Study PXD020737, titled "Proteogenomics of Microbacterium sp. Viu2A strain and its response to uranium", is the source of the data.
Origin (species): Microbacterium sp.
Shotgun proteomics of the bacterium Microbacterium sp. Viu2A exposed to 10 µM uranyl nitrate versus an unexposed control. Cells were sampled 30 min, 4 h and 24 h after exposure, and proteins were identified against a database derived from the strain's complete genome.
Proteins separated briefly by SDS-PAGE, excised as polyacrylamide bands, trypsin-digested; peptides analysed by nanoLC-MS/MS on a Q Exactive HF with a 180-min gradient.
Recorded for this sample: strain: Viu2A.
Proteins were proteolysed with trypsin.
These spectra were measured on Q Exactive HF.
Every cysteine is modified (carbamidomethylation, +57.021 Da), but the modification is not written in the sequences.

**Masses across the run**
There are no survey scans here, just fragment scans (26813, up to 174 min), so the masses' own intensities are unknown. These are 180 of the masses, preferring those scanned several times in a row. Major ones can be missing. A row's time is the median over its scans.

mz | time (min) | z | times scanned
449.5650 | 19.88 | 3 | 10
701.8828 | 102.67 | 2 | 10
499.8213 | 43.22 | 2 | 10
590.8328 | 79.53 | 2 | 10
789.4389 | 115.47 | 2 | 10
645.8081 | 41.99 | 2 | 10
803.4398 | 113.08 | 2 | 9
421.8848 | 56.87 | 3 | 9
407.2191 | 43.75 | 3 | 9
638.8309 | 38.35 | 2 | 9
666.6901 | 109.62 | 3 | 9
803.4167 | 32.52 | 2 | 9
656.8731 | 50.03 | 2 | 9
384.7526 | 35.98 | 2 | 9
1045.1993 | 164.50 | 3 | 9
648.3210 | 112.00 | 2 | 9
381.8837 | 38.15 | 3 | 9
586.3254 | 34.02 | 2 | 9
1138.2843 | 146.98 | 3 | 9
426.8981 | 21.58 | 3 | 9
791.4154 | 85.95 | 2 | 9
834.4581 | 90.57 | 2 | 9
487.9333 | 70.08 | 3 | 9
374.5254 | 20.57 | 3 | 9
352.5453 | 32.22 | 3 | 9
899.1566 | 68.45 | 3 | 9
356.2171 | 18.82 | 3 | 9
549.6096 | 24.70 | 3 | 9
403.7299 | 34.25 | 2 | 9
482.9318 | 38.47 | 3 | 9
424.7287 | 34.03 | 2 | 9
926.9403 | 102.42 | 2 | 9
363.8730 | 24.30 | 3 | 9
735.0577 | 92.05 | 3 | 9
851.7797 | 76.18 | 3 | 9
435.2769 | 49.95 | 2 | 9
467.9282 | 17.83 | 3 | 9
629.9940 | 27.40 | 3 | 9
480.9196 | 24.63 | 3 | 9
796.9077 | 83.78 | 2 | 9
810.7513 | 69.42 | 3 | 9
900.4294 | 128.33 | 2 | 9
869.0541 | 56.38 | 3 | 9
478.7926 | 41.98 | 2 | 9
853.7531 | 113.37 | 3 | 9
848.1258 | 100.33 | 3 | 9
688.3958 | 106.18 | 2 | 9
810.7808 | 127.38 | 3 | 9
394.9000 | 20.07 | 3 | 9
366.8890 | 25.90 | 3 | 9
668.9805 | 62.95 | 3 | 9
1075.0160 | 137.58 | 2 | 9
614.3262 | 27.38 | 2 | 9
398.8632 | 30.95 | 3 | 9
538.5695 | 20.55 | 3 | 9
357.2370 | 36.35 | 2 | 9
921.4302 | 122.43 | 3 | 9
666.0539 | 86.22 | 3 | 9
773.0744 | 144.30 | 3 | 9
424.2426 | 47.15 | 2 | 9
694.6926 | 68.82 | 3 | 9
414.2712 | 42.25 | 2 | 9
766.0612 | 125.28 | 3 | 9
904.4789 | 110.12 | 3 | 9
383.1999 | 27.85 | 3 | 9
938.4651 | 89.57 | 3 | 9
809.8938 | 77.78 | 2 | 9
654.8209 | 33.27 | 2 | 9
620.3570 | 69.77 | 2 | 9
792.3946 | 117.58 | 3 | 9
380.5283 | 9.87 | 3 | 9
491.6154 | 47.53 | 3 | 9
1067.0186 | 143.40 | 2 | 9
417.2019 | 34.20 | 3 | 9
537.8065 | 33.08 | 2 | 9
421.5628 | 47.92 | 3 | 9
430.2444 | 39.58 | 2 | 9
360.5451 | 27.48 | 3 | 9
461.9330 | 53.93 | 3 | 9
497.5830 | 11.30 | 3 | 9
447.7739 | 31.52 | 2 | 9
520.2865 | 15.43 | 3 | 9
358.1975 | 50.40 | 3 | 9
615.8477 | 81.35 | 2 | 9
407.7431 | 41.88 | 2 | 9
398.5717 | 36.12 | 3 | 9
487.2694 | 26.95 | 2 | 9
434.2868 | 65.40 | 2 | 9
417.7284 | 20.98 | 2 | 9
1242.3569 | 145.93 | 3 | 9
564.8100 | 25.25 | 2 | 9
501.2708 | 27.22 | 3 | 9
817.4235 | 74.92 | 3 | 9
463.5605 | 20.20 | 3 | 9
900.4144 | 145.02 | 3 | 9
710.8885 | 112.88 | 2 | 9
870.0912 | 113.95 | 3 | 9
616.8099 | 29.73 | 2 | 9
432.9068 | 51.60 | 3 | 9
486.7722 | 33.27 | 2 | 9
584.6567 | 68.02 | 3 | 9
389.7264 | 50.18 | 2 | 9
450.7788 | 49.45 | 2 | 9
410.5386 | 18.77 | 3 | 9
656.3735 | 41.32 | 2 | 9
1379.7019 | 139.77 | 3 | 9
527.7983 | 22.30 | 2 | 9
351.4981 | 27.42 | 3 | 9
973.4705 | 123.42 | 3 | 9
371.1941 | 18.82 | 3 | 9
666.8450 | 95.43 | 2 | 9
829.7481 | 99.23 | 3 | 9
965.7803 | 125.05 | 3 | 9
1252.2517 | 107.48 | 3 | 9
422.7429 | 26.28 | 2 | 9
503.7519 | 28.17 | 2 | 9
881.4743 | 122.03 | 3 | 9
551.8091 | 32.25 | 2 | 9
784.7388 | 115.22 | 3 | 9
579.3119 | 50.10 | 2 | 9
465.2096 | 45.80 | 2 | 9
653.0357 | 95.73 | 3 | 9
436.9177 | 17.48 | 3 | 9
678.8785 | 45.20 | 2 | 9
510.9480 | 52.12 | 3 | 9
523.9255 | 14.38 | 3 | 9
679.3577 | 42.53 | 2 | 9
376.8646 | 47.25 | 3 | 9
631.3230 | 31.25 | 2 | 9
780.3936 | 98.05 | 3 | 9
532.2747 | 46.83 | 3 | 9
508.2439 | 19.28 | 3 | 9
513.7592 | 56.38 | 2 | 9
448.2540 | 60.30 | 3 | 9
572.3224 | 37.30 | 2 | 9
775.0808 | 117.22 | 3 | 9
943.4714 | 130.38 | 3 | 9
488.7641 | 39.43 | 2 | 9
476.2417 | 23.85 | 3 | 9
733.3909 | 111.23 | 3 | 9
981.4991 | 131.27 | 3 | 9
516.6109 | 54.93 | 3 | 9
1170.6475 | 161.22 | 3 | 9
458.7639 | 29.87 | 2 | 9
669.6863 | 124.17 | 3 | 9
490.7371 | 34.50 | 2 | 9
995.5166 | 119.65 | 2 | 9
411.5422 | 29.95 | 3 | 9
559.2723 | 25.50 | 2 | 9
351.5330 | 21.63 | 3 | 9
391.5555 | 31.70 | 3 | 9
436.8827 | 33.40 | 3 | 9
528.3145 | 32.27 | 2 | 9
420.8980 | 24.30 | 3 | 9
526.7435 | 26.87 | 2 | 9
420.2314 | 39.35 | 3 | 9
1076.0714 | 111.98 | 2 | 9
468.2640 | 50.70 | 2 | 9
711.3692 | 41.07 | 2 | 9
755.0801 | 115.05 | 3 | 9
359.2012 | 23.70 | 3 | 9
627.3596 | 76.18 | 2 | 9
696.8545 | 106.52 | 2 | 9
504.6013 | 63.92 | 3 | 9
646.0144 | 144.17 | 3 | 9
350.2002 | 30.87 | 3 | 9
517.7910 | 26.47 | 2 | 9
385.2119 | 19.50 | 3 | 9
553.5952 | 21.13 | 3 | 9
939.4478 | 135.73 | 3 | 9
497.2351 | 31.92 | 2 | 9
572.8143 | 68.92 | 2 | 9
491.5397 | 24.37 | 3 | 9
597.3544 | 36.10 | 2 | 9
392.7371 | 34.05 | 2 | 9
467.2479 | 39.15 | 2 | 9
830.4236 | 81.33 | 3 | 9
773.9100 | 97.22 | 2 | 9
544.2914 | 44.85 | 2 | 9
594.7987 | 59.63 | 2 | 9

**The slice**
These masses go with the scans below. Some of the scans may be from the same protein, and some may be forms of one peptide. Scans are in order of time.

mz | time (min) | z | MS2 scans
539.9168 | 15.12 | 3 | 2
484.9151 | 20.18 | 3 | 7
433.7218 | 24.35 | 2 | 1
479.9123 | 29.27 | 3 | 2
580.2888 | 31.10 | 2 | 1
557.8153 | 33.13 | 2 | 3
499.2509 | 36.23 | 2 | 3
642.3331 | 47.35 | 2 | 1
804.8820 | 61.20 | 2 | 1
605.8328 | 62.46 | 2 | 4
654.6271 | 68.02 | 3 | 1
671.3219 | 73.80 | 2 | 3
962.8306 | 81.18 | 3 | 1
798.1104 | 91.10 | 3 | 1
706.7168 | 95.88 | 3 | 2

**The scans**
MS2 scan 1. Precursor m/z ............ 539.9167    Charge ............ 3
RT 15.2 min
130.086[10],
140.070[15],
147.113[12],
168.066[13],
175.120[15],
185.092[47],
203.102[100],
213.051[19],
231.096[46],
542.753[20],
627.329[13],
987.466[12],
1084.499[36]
Peptide matches:
1. TETTTPSTGDHTVDR: 0.90
Peak assignments:
* 175.12 = y1
* 185.09 = int(PS)
* 203.10 = a2
* 231.10 = b2
* 542.75 = y10^2+
* 627.33 = y5
* 987.47 = y9
* 1084.50 = y10

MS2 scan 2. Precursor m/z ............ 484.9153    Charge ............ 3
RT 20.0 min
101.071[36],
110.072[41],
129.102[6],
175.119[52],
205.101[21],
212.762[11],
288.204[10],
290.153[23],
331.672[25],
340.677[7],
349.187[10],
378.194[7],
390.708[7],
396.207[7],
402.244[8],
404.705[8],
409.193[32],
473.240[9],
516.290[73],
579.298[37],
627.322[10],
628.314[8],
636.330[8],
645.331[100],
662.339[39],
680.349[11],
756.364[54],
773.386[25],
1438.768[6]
Peptide matches:
1. HRDLGTQENNIR: 0.99
Peak assignments:
* 101.07 = imm Q
* 110.07 = imm H
* 175.12 = y1
* 205.10 = b3^2+
* 288.20 = y2
* 290.15 = b5^2+
* 331.67 = b6-H2O^2+
* 340.68 = b6^2+
* 378.19 = y6-H2O^2+
* 402.24 = y3
* 404.71 = b7^2+
* 409.19 = b3
* 516.29 = y4
* 579.30 = b5
* 627.32 = y5-H2O
* 645.33 = y5
* 662.34 = b6-H2O
* 680.35 = b6
* 756.36 = y6-NH3
* 773.39 = y6

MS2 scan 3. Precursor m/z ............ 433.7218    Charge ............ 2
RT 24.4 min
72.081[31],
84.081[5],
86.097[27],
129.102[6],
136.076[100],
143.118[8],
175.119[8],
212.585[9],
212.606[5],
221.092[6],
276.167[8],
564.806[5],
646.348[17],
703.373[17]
Peptide matches:
1. YGGALETR: 0.99
Peak assignments:
* 86.10 = imm L/I
* 136.08 = imm Y
* 175.12 = y1
* 221.09 = b2
* 276.17 = y2
* 646.35 = y6
* 703.37 = y7

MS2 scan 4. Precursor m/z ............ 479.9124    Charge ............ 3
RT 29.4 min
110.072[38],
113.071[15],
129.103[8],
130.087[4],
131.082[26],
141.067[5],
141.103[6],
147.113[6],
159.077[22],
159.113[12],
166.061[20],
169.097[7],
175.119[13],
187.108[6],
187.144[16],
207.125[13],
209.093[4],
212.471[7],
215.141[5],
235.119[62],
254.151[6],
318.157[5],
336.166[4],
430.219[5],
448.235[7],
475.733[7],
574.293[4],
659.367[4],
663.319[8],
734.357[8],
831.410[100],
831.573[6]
Peptide matches: unassigned

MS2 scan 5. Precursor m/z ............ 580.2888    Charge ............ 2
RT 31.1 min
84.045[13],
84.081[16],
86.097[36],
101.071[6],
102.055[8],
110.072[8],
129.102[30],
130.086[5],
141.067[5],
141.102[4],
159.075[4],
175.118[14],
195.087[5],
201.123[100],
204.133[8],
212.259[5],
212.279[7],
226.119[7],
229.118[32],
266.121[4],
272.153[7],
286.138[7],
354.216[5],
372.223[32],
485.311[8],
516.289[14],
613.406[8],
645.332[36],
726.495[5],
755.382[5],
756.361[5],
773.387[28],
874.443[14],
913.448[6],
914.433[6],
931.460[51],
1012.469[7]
Compared with scan 2, this peptide measures about 293.16 Da lighter. Recurring here: that scan's y1, y4, y5 and y6. Moved by the same mass: that scan's b5 to 286.14 (b3 here).
Peptide matches:
1. DLGTQENNIR: 0.99
Peak assignments:
* 84.05 = imm E-H2O
* 86.10 = imm L/I
* 101.07 = imm Q
* 102.06 = imm E
* 141.07 = int(GT-H2O)
* 159.08 = int(GT)
* 175.12 = y1
* 201.12 = a2
* 229.12 = b2
* 286.14 = b3
* 516.29 = y4
* 645.33 = y5
* 755.38 = y6-H2O
* 756.36 = y6-NH3
* 773.39 = y6
* 874.44 = y7
* 913.45 = y8-H2O
* 914.43 = y8-NH3
* 931.46 = y8

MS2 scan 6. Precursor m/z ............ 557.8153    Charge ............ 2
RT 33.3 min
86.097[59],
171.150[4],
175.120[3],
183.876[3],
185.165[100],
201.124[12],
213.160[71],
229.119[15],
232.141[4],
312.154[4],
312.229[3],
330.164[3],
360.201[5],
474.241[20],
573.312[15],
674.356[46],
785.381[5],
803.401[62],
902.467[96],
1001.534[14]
Peptide matches:
1. IVVETVNQGR: 0.99
Peak assignments:
* 86.10 = imm L/I
* 175.12 = y1
* 185.17 = a2
* 201.12 = int(TV)
* 213.16 = b2
* 229.12 = int(VE)
* 232.14 = y2
* 312.15 = int(VET-H2O)
* 312.23 = b3
* 330.16 = int(VET)
* 360.20 = y3
* 474.24 = y4
* 573.31 = y5
* 674.36 = y6
* 785.38 = y7-H2O
* 803.40 = y7
* 902.47 = y8
* 1001.53 = y9

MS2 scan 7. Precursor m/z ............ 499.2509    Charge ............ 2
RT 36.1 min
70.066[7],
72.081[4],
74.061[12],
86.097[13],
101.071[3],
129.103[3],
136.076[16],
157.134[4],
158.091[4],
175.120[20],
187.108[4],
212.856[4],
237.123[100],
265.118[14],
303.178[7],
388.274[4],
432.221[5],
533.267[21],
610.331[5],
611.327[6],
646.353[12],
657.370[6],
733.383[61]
Peptide matches:
1. TYSLTEAGR: 0.98
Peak assignments:
* 74.06 = a1
* 86.10 = imm L/I
* 136.08 = imm Y
* 158.09 = y1-NH3
* 175.12 = y1
* 237.12 = a2
* 265.12 = b2
* 303.18 = y3
* 432.22 = y4
* 533.27 = y5
* 646.35 = y6
* 733.38 = y7

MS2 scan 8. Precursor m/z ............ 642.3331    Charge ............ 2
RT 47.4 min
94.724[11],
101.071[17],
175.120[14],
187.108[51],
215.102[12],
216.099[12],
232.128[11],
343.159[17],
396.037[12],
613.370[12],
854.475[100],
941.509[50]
Peptide matches:
1. DVQSPGSPVLER: 0.90
Peak assignments:
* 101.07 = imm Q
* 175.12 = y1
* 187.11 = a2
* 215.10 = b2
* 216.10 = int(QS)
* 343.16 = b3
* 613.37 = y5
* 854.48 = y8
* 941.51 = y9

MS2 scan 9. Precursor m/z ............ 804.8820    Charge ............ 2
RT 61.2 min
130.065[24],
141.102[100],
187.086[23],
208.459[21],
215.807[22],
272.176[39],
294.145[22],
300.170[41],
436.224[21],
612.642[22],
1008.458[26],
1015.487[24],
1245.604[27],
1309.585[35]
Peptide matches:
1. IWTEATDEVQAAM(ox)K: 0.90
Peak assignments:
* 272.18 = a2
* 294.15 = y2
* 300.17 = b2
* 436.22 = y4
* 1008.46 = y9
* 1309.59 = y12

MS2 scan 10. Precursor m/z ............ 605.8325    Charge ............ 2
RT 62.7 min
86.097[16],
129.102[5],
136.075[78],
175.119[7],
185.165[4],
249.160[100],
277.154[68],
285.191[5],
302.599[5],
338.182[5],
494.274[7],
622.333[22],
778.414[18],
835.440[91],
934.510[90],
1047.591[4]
Peptide matches:
1. YLVGGVQGVYR: 0.99
Peak assignments:
* 86.10 = imm L/I
* 136.08 = imm Y
* 175.12 = y1
* 249.16 = a2
* 277.15 = b2
* 338.18 = y2
* 494.27 = y4
* 622.33 = y5
* 778.41 = y7
* 835.44 = y8
* 934.51 = y9
* 1047.59 = y10

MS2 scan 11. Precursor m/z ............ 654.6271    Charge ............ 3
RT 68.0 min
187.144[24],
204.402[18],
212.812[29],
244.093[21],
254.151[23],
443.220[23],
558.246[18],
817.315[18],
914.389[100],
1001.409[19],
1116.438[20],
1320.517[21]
Peptide matches:
1. LTGADLAGFDSPGSDDHMR: 0.90
Peak assignments:
* 187.14 = a2
* 244.09 = int(GAD)
* 254.15 = b3-H2O
* 443.22 = y3
* 558.25 = y4
* 817.32 = y7
* 914.39 = y8
* 1001.41 = y9
* 1116.44 = y10
* 1320.52 = y12

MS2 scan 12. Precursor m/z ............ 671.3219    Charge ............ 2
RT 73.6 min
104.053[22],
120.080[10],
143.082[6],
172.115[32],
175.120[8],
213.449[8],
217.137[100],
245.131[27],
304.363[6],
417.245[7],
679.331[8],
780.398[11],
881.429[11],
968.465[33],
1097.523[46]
Peptide matches:
1. MLESTTFDELR: 0.99
Peak assignments:
* 104.05 = imm M
* 120.08 = imm F
* 175.12 = y1
* 217.14 = a2
* 245.13 = b2
* 417.25 = y3
* 679.33 = y5
* 780.40 = y6
* 881.43 = y7
* 968.47 = y8
* 1097.52 = y9

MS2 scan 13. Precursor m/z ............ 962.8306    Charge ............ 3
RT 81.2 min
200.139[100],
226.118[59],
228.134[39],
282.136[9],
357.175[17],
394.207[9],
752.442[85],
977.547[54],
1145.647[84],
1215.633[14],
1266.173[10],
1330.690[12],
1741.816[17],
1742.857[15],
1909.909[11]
Peptide matches:
1. NIETPEWGTVREETVPAPQPAPAGLAR: 0.60
2. none of these: 0.40
Peak assignments:
* 200.14 = a2
* 226.12 = int(PQ)
* 228.13 = b2
* 357.18 = b3
* 394.21 = int(PAPQ)
* 752.44 = y8
* 977.55 = y10
* 1145.65 = y12
* 1741.82 = b15
* 1909.91 = b17

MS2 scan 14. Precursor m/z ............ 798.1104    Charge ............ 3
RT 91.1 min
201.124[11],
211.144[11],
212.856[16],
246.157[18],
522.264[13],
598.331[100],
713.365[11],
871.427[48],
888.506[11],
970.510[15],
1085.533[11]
Peptide matches:
1. KKPLEVLSLADLDVSADPSAAPR: 0.60
2. none of these: 0.40
Peak assignments:
* 201.12 = int(LS)
* 211.14 = int(PL)
* 598.33 = y6
* 713.37 = y7
* 871.43 = y9
* 970.51 = y10
* 1085.53 = y11

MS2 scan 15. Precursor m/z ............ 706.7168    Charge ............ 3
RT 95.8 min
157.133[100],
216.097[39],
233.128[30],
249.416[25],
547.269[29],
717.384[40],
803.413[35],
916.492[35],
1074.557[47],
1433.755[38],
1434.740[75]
Peptide matches:
1. ALTNATLPYVSAIAGKGWER: 0.90
Peak assignments:
* 157.13 = a2
* 216.10 = int(TN)
* 547.27 = y4
* 717.38 = y13^2+
* 803.41 = y7
* 916.49 = y8
* 1074.56 = y10
* 1433.76 = y13

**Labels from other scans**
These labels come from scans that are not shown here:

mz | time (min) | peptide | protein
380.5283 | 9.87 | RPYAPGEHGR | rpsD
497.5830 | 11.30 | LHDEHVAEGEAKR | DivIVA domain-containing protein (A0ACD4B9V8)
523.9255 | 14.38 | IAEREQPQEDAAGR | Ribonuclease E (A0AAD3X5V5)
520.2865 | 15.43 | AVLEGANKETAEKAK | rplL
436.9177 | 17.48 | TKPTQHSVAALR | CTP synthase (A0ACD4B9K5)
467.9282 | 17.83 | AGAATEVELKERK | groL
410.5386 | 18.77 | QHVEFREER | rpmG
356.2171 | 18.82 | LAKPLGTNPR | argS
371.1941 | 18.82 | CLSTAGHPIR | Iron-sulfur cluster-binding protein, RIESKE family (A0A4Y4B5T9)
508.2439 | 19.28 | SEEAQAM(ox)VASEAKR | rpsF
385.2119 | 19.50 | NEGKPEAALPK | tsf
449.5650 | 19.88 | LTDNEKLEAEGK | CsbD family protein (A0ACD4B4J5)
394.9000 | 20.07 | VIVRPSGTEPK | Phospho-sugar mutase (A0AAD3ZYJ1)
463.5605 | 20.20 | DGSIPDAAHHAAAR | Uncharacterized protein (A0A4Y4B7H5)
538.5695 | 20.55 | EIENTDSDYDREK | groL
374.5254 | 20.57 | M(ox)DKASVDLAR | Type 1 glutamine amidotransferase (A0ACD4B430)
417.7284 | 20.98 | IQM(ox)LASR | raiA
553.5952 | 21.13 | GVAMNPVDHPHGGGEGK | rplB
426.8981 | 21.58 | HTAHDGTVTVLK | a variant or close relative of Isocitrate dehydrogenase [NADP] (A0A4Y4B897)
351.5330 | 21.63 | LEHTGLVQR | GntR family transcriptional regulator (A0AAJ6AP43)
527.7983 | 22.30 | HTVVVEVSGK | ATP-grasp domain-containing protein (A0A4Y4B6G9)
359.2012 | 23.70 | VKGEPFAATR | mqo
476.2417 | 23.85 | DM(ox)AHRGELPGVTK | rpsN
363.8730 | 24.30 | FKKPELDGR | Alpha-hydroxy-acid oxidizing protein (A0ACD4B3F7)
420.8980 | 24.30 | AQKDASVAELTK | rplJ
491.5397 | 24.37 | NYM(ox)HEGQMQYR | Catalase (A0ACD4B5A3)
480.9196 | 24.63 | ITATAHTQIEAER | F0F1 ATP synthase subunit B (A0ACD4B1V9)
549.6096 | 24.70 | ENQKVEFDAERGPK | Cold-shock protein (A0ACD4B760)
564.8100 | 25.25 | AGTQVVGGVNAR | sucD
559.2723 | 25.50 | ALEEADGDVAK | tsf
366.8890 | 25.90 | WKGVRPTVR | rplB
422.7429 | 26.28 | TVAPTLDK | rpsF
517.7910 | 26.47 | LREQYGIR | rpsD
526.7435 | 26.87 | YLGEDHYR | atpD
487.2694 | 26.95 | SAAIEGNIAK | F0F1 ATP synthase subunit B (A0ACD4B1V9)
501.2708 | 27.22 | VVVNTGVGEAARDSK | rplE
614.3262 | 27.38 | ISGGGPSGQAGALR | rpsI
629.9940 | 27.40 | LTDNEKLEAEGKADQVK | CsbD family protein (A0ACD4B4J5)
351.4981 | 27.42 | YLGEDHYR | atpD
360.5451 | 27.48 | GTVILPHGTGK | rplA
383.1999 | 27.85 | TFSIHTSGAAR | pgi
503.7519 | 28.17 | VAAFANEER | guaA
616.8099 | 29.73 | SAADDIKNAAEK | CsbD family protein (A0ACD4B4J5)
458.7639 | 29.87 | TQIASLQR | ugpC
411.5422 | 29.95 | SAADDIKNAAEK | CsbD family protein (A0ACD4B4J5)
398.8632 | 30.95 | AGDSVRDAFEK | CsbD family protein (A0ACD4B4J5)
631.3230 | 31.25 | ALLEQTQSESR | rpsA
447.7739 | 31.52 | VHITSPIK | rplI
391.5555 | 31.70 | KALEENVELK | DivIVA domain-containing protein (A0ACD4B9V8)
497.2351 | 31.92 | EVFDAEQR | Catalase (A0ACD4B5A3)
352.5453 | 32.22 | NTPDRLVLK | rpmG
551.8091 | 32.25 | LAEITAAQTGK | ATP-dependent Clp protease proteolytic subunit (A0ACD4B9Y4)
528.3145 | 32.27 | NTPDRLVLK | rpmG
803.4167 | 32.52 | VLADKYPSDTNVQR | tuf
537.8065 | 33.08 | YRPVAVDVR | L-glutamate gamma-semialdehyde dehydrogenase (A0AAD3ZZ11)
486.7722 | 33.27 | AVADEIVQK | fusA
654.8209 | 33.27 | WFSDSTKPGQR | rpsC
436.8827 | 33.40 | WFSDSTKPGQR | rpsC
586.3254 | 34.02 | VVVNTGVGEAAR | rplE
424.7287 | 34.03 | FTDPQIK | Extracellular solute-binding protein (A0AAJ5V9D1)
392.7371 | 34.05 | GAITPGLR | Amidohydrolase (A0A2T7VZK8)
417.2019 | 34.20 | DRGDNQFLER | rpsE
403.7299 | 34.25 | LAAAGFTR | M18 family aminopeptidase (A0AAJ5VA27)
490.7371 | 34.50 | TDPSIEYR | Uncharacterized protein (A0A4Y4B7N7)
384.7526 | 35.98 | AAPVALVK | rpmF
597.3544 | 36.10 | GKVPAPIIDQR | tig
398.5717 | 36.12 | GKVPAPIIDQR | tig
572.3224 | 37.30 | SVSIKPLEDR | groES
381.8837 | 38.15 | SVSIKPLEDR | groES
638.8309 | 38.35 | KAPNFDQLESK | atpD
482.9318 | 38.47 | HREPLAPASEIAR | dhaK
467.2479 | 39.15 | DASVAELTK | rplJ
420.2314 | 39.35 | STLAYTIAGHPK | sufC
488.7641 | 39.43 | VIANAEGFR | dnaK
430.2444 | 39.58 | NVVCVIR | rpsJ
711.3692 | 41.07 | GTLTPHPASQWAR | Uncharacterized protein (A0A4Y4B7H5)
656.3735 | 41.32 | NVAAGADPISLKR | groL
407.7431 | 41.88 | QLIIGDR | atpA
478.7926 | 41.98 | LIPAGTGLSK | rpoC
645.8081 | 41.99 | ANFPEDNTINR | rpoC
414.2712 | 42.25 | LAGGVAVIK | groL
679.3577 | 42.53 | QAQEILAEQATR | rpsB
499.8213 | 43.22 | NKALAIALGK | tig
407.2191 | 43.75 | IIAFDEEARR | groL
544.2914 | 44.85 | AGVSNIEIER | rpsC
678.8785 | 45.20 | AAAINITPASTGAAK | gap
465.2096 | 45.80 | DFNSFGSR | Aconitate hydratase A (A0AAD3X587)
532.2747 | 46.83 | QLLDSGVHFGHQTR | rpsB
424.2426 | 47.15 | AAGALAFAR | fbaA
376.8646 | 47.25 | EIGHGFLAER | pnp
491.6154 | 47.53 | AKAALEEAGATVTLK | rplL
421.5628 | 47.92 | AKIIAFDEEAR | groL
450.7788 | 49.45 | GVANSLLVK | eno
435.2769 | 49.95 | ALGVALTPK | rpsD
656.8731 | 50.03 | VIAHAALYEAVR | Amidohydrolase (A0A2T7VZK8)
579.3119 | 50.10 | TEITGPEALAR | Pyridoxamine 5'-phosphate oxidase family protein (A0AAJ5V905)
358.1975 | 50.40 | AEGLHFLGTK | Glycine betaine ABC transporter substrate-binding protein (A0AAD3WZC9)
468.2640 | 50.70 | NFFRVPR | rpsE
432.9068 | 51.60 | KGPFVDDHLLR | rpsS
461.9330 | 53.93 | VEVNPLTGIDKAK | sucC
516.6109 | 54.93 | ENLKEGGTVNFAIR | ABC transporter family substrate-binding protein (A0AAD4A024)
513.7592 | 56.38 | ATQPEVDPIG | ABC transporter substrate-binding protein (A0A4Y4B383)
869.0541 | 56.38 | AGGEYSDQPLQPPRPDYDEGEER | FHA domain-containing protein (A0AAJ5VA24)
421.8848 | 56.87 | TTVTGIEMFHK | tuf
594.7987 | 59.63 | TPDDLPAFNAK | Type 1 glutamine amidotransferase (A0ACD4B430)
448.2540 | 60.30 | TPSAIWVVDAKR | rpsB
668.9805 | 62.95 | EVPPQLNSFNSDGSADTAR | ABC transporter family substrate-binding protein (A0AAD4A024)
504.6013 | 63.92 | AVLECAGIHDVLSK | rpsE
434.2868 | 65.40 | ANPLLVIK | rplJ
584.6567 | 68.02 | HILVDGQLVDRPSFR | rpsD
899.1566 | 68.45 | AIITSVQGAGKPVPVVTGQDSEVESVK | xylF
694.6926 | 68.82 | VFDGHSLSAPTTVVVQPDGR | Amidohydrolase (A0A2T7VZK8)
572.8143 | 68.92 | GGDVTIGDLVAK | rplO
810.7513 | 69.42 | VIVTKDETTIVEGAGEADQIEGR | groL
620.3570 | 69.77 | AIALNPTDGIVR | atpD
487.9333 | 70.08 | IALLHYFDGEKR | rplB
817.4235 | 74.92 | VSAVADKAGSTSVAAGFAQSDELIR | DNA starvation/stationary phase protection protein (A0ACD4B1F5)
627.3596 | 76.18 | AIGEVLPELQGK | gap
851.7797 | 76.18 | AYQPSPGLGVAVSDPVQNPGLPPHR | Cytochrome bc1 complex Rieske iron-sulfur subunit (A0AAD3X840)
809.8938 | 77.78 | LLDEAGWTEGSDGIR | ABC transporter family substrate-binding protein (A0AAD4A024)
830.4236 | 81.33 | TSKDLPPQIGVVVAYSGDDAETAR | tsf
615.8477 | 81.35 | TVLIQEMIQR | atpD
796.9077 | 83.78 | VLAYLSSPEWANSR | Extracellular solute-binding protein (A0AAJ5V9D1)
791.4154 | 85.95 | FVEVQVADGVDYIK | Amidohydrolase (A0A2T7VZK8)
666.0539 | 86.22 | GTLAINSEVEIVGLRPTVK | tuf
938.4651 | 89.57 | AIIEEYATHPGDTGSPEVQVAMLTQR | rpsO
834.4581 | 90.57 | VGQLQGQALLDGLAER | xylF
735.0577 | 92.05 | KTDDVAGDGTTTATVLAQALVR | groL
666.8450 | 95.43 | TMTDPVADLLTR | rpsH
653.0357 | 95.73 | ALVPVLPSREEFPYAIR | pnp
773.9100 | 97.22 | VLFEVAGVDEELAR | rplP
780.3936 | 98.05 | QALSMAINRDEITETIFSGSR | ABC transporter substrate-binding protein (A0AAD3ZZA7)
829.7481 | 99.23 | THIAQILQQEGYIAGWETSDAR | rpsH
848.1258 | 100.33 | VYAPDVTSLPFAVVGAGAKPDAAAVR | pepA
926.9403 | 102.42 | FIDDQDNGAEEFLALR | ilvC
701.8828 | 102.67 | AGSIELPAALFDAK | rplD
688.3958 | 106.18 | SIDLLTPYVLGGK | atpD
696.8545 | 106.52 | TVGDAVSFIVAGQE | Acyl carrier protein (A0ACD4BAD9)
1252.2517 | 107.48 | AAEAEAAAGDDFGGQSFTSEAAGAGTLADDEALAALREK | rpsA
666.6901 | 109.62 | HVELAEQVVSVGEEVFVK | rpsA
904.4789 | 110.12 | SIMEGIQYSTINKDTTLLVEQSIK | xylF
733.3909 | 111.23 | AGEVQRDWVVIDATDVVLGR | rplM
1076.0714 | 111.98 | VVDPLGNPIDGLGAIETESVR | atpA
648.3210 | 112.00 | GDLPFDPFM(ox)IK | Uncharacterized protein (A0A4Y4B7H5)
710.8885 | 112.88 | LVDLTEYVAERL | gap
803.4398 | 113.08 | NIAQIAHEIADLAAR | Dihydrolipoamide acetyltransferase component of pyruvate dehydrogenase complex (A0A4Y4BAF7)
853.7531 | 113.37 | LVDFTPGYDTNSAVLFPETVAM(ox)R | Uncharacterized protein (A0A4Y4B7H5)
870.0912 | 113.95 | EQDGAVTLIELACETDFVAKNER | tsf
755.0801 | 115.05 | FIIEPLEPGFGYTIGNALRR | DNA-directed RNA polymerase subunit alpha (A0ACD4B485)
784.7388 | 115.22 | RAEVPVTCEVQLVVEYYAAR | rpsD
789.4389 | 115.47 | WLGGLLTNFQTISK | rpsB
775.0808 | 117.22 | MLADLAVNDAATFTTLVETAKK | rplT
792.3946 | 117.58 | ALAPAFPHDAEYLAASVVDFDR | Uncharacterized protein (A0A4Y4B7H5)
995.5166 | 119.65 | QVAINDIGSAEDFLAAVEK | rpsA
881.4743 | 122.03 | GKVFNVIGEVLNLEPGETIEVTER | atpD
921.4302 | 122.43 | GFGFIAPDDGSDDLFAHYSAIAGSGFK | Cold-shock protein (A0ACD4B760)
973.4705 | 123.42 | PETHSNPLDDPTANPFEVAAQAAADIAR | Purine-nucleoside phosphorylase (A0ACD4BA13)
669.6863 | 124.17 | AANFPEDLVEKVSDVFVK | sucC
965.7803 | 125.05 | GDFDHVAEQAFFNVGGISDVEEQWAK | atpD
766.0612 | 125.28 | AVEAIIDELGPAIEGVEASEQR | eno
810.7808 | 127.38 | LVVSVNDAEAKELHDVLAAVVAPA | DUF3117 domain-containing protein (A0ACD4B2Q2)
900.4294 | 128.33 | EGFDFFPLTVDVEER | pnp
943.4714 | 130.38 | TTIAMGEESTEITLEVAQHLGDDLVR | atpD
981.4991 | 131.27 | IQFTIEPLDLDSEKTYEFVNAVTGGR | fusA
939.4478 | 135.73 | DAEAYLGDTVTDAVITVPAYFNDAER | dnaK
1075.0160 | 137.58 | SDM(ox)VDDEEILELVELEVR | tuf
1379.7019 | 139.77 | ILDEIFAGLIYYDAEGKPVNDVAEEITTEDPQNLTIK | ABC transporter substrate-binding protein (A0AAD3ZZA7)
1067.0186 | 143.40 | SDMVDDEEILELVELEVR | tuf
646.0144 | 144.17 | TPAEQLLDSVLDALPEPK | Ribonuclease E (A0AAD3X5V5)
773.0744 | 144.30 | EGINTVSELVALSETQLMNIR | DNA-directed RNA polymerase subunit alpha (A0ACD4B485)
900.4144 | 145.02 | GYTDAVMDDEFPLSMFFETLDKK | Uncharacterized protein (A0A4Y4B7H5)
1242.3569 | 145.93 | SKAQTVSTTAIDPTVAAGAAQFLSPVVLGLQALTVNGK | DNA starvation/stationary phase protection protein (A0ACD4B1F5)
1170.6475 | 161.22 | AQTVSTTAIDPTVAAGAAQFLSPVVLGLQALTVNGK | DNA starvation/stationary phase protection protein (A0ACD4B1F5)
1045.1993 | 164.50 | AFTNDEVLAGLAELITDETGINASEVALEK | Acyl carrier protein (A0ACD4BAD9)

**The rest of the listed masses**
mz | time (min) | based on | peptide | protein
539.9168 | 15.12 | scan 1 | TETTTPSTGDHTVDR | hflX
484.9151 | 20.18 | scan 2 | HRDLGTQENNIR | rpoC
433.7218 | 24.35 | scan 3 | YGGALETR | ald
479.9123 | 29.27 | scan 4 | not assigned | -
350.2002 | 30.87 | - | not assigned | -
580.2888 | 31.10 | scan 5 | DLGTQENNIR | rpoC
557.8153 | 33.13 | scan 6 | IVVETVNQGR | mxcB
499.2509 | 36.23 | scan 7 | TYSLTEAGR | PadR family transcriptional regulator (A0AAJ5VBQ6)
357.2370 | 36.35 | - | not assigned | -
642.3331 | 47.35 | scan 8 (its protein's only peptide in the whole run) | DVQSPGSPVLER | coaE (rests on one peptide)
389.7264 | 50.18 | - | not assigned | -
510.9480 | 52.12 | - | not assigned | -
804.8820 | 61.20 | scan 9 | IWTEATDEVQAAM(ox)K | rpoC
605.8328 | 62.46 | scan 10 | YLVGGVQGVYR | rpoC
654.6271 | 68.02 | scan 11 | LTGADLAGFDSPGSDDHMR | mxcB
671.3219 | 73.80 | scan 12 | MLESTTFDELR | rpoC
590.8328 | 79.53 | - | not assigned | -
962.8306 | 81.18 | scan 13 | NIETPEWGTVREETVPAPQPAPAGLAR (uncertain) | Dihydrolipoamide acetyltransferase component of pyruvate dehydrogenase complex (A0A4Y4B106), if the peptide is right
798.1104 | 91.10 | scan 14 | KKPLEVLSLADLDVSADPSAAPR (uncertain) | fixA, if the peptide is right
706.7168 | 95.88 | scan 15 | ALTNATLPYVSAIAGKGWER | ald
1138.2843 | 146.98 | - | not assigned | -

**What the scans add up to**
- Scans 2, 5, 9, 10 and 12: 5 peptides of DNA-directed RNA polymerase subunit beta' (rpoC, A0A4Y4B5L0, Microbacterium maritypicum). These scans cover residues 1-11, 145-156, 760-773 and 1106-1116 of its 1291 residues.
- Scans 3 and 15: 2 peptides of Alanine dehydrogenase (ald, A0AAJ5V9D9, Microbacterium maritypicum). These scans cover residues 211-218 and 312-331 of its 364 residues.
- Scans 6 and 11: 2 peptides of Siderophore-interacting protein (mxcB, A0A4Y4BBF9, Microbacterium maritypicum). These scans cover residues 39-57 and 160-169 of its 255 residues.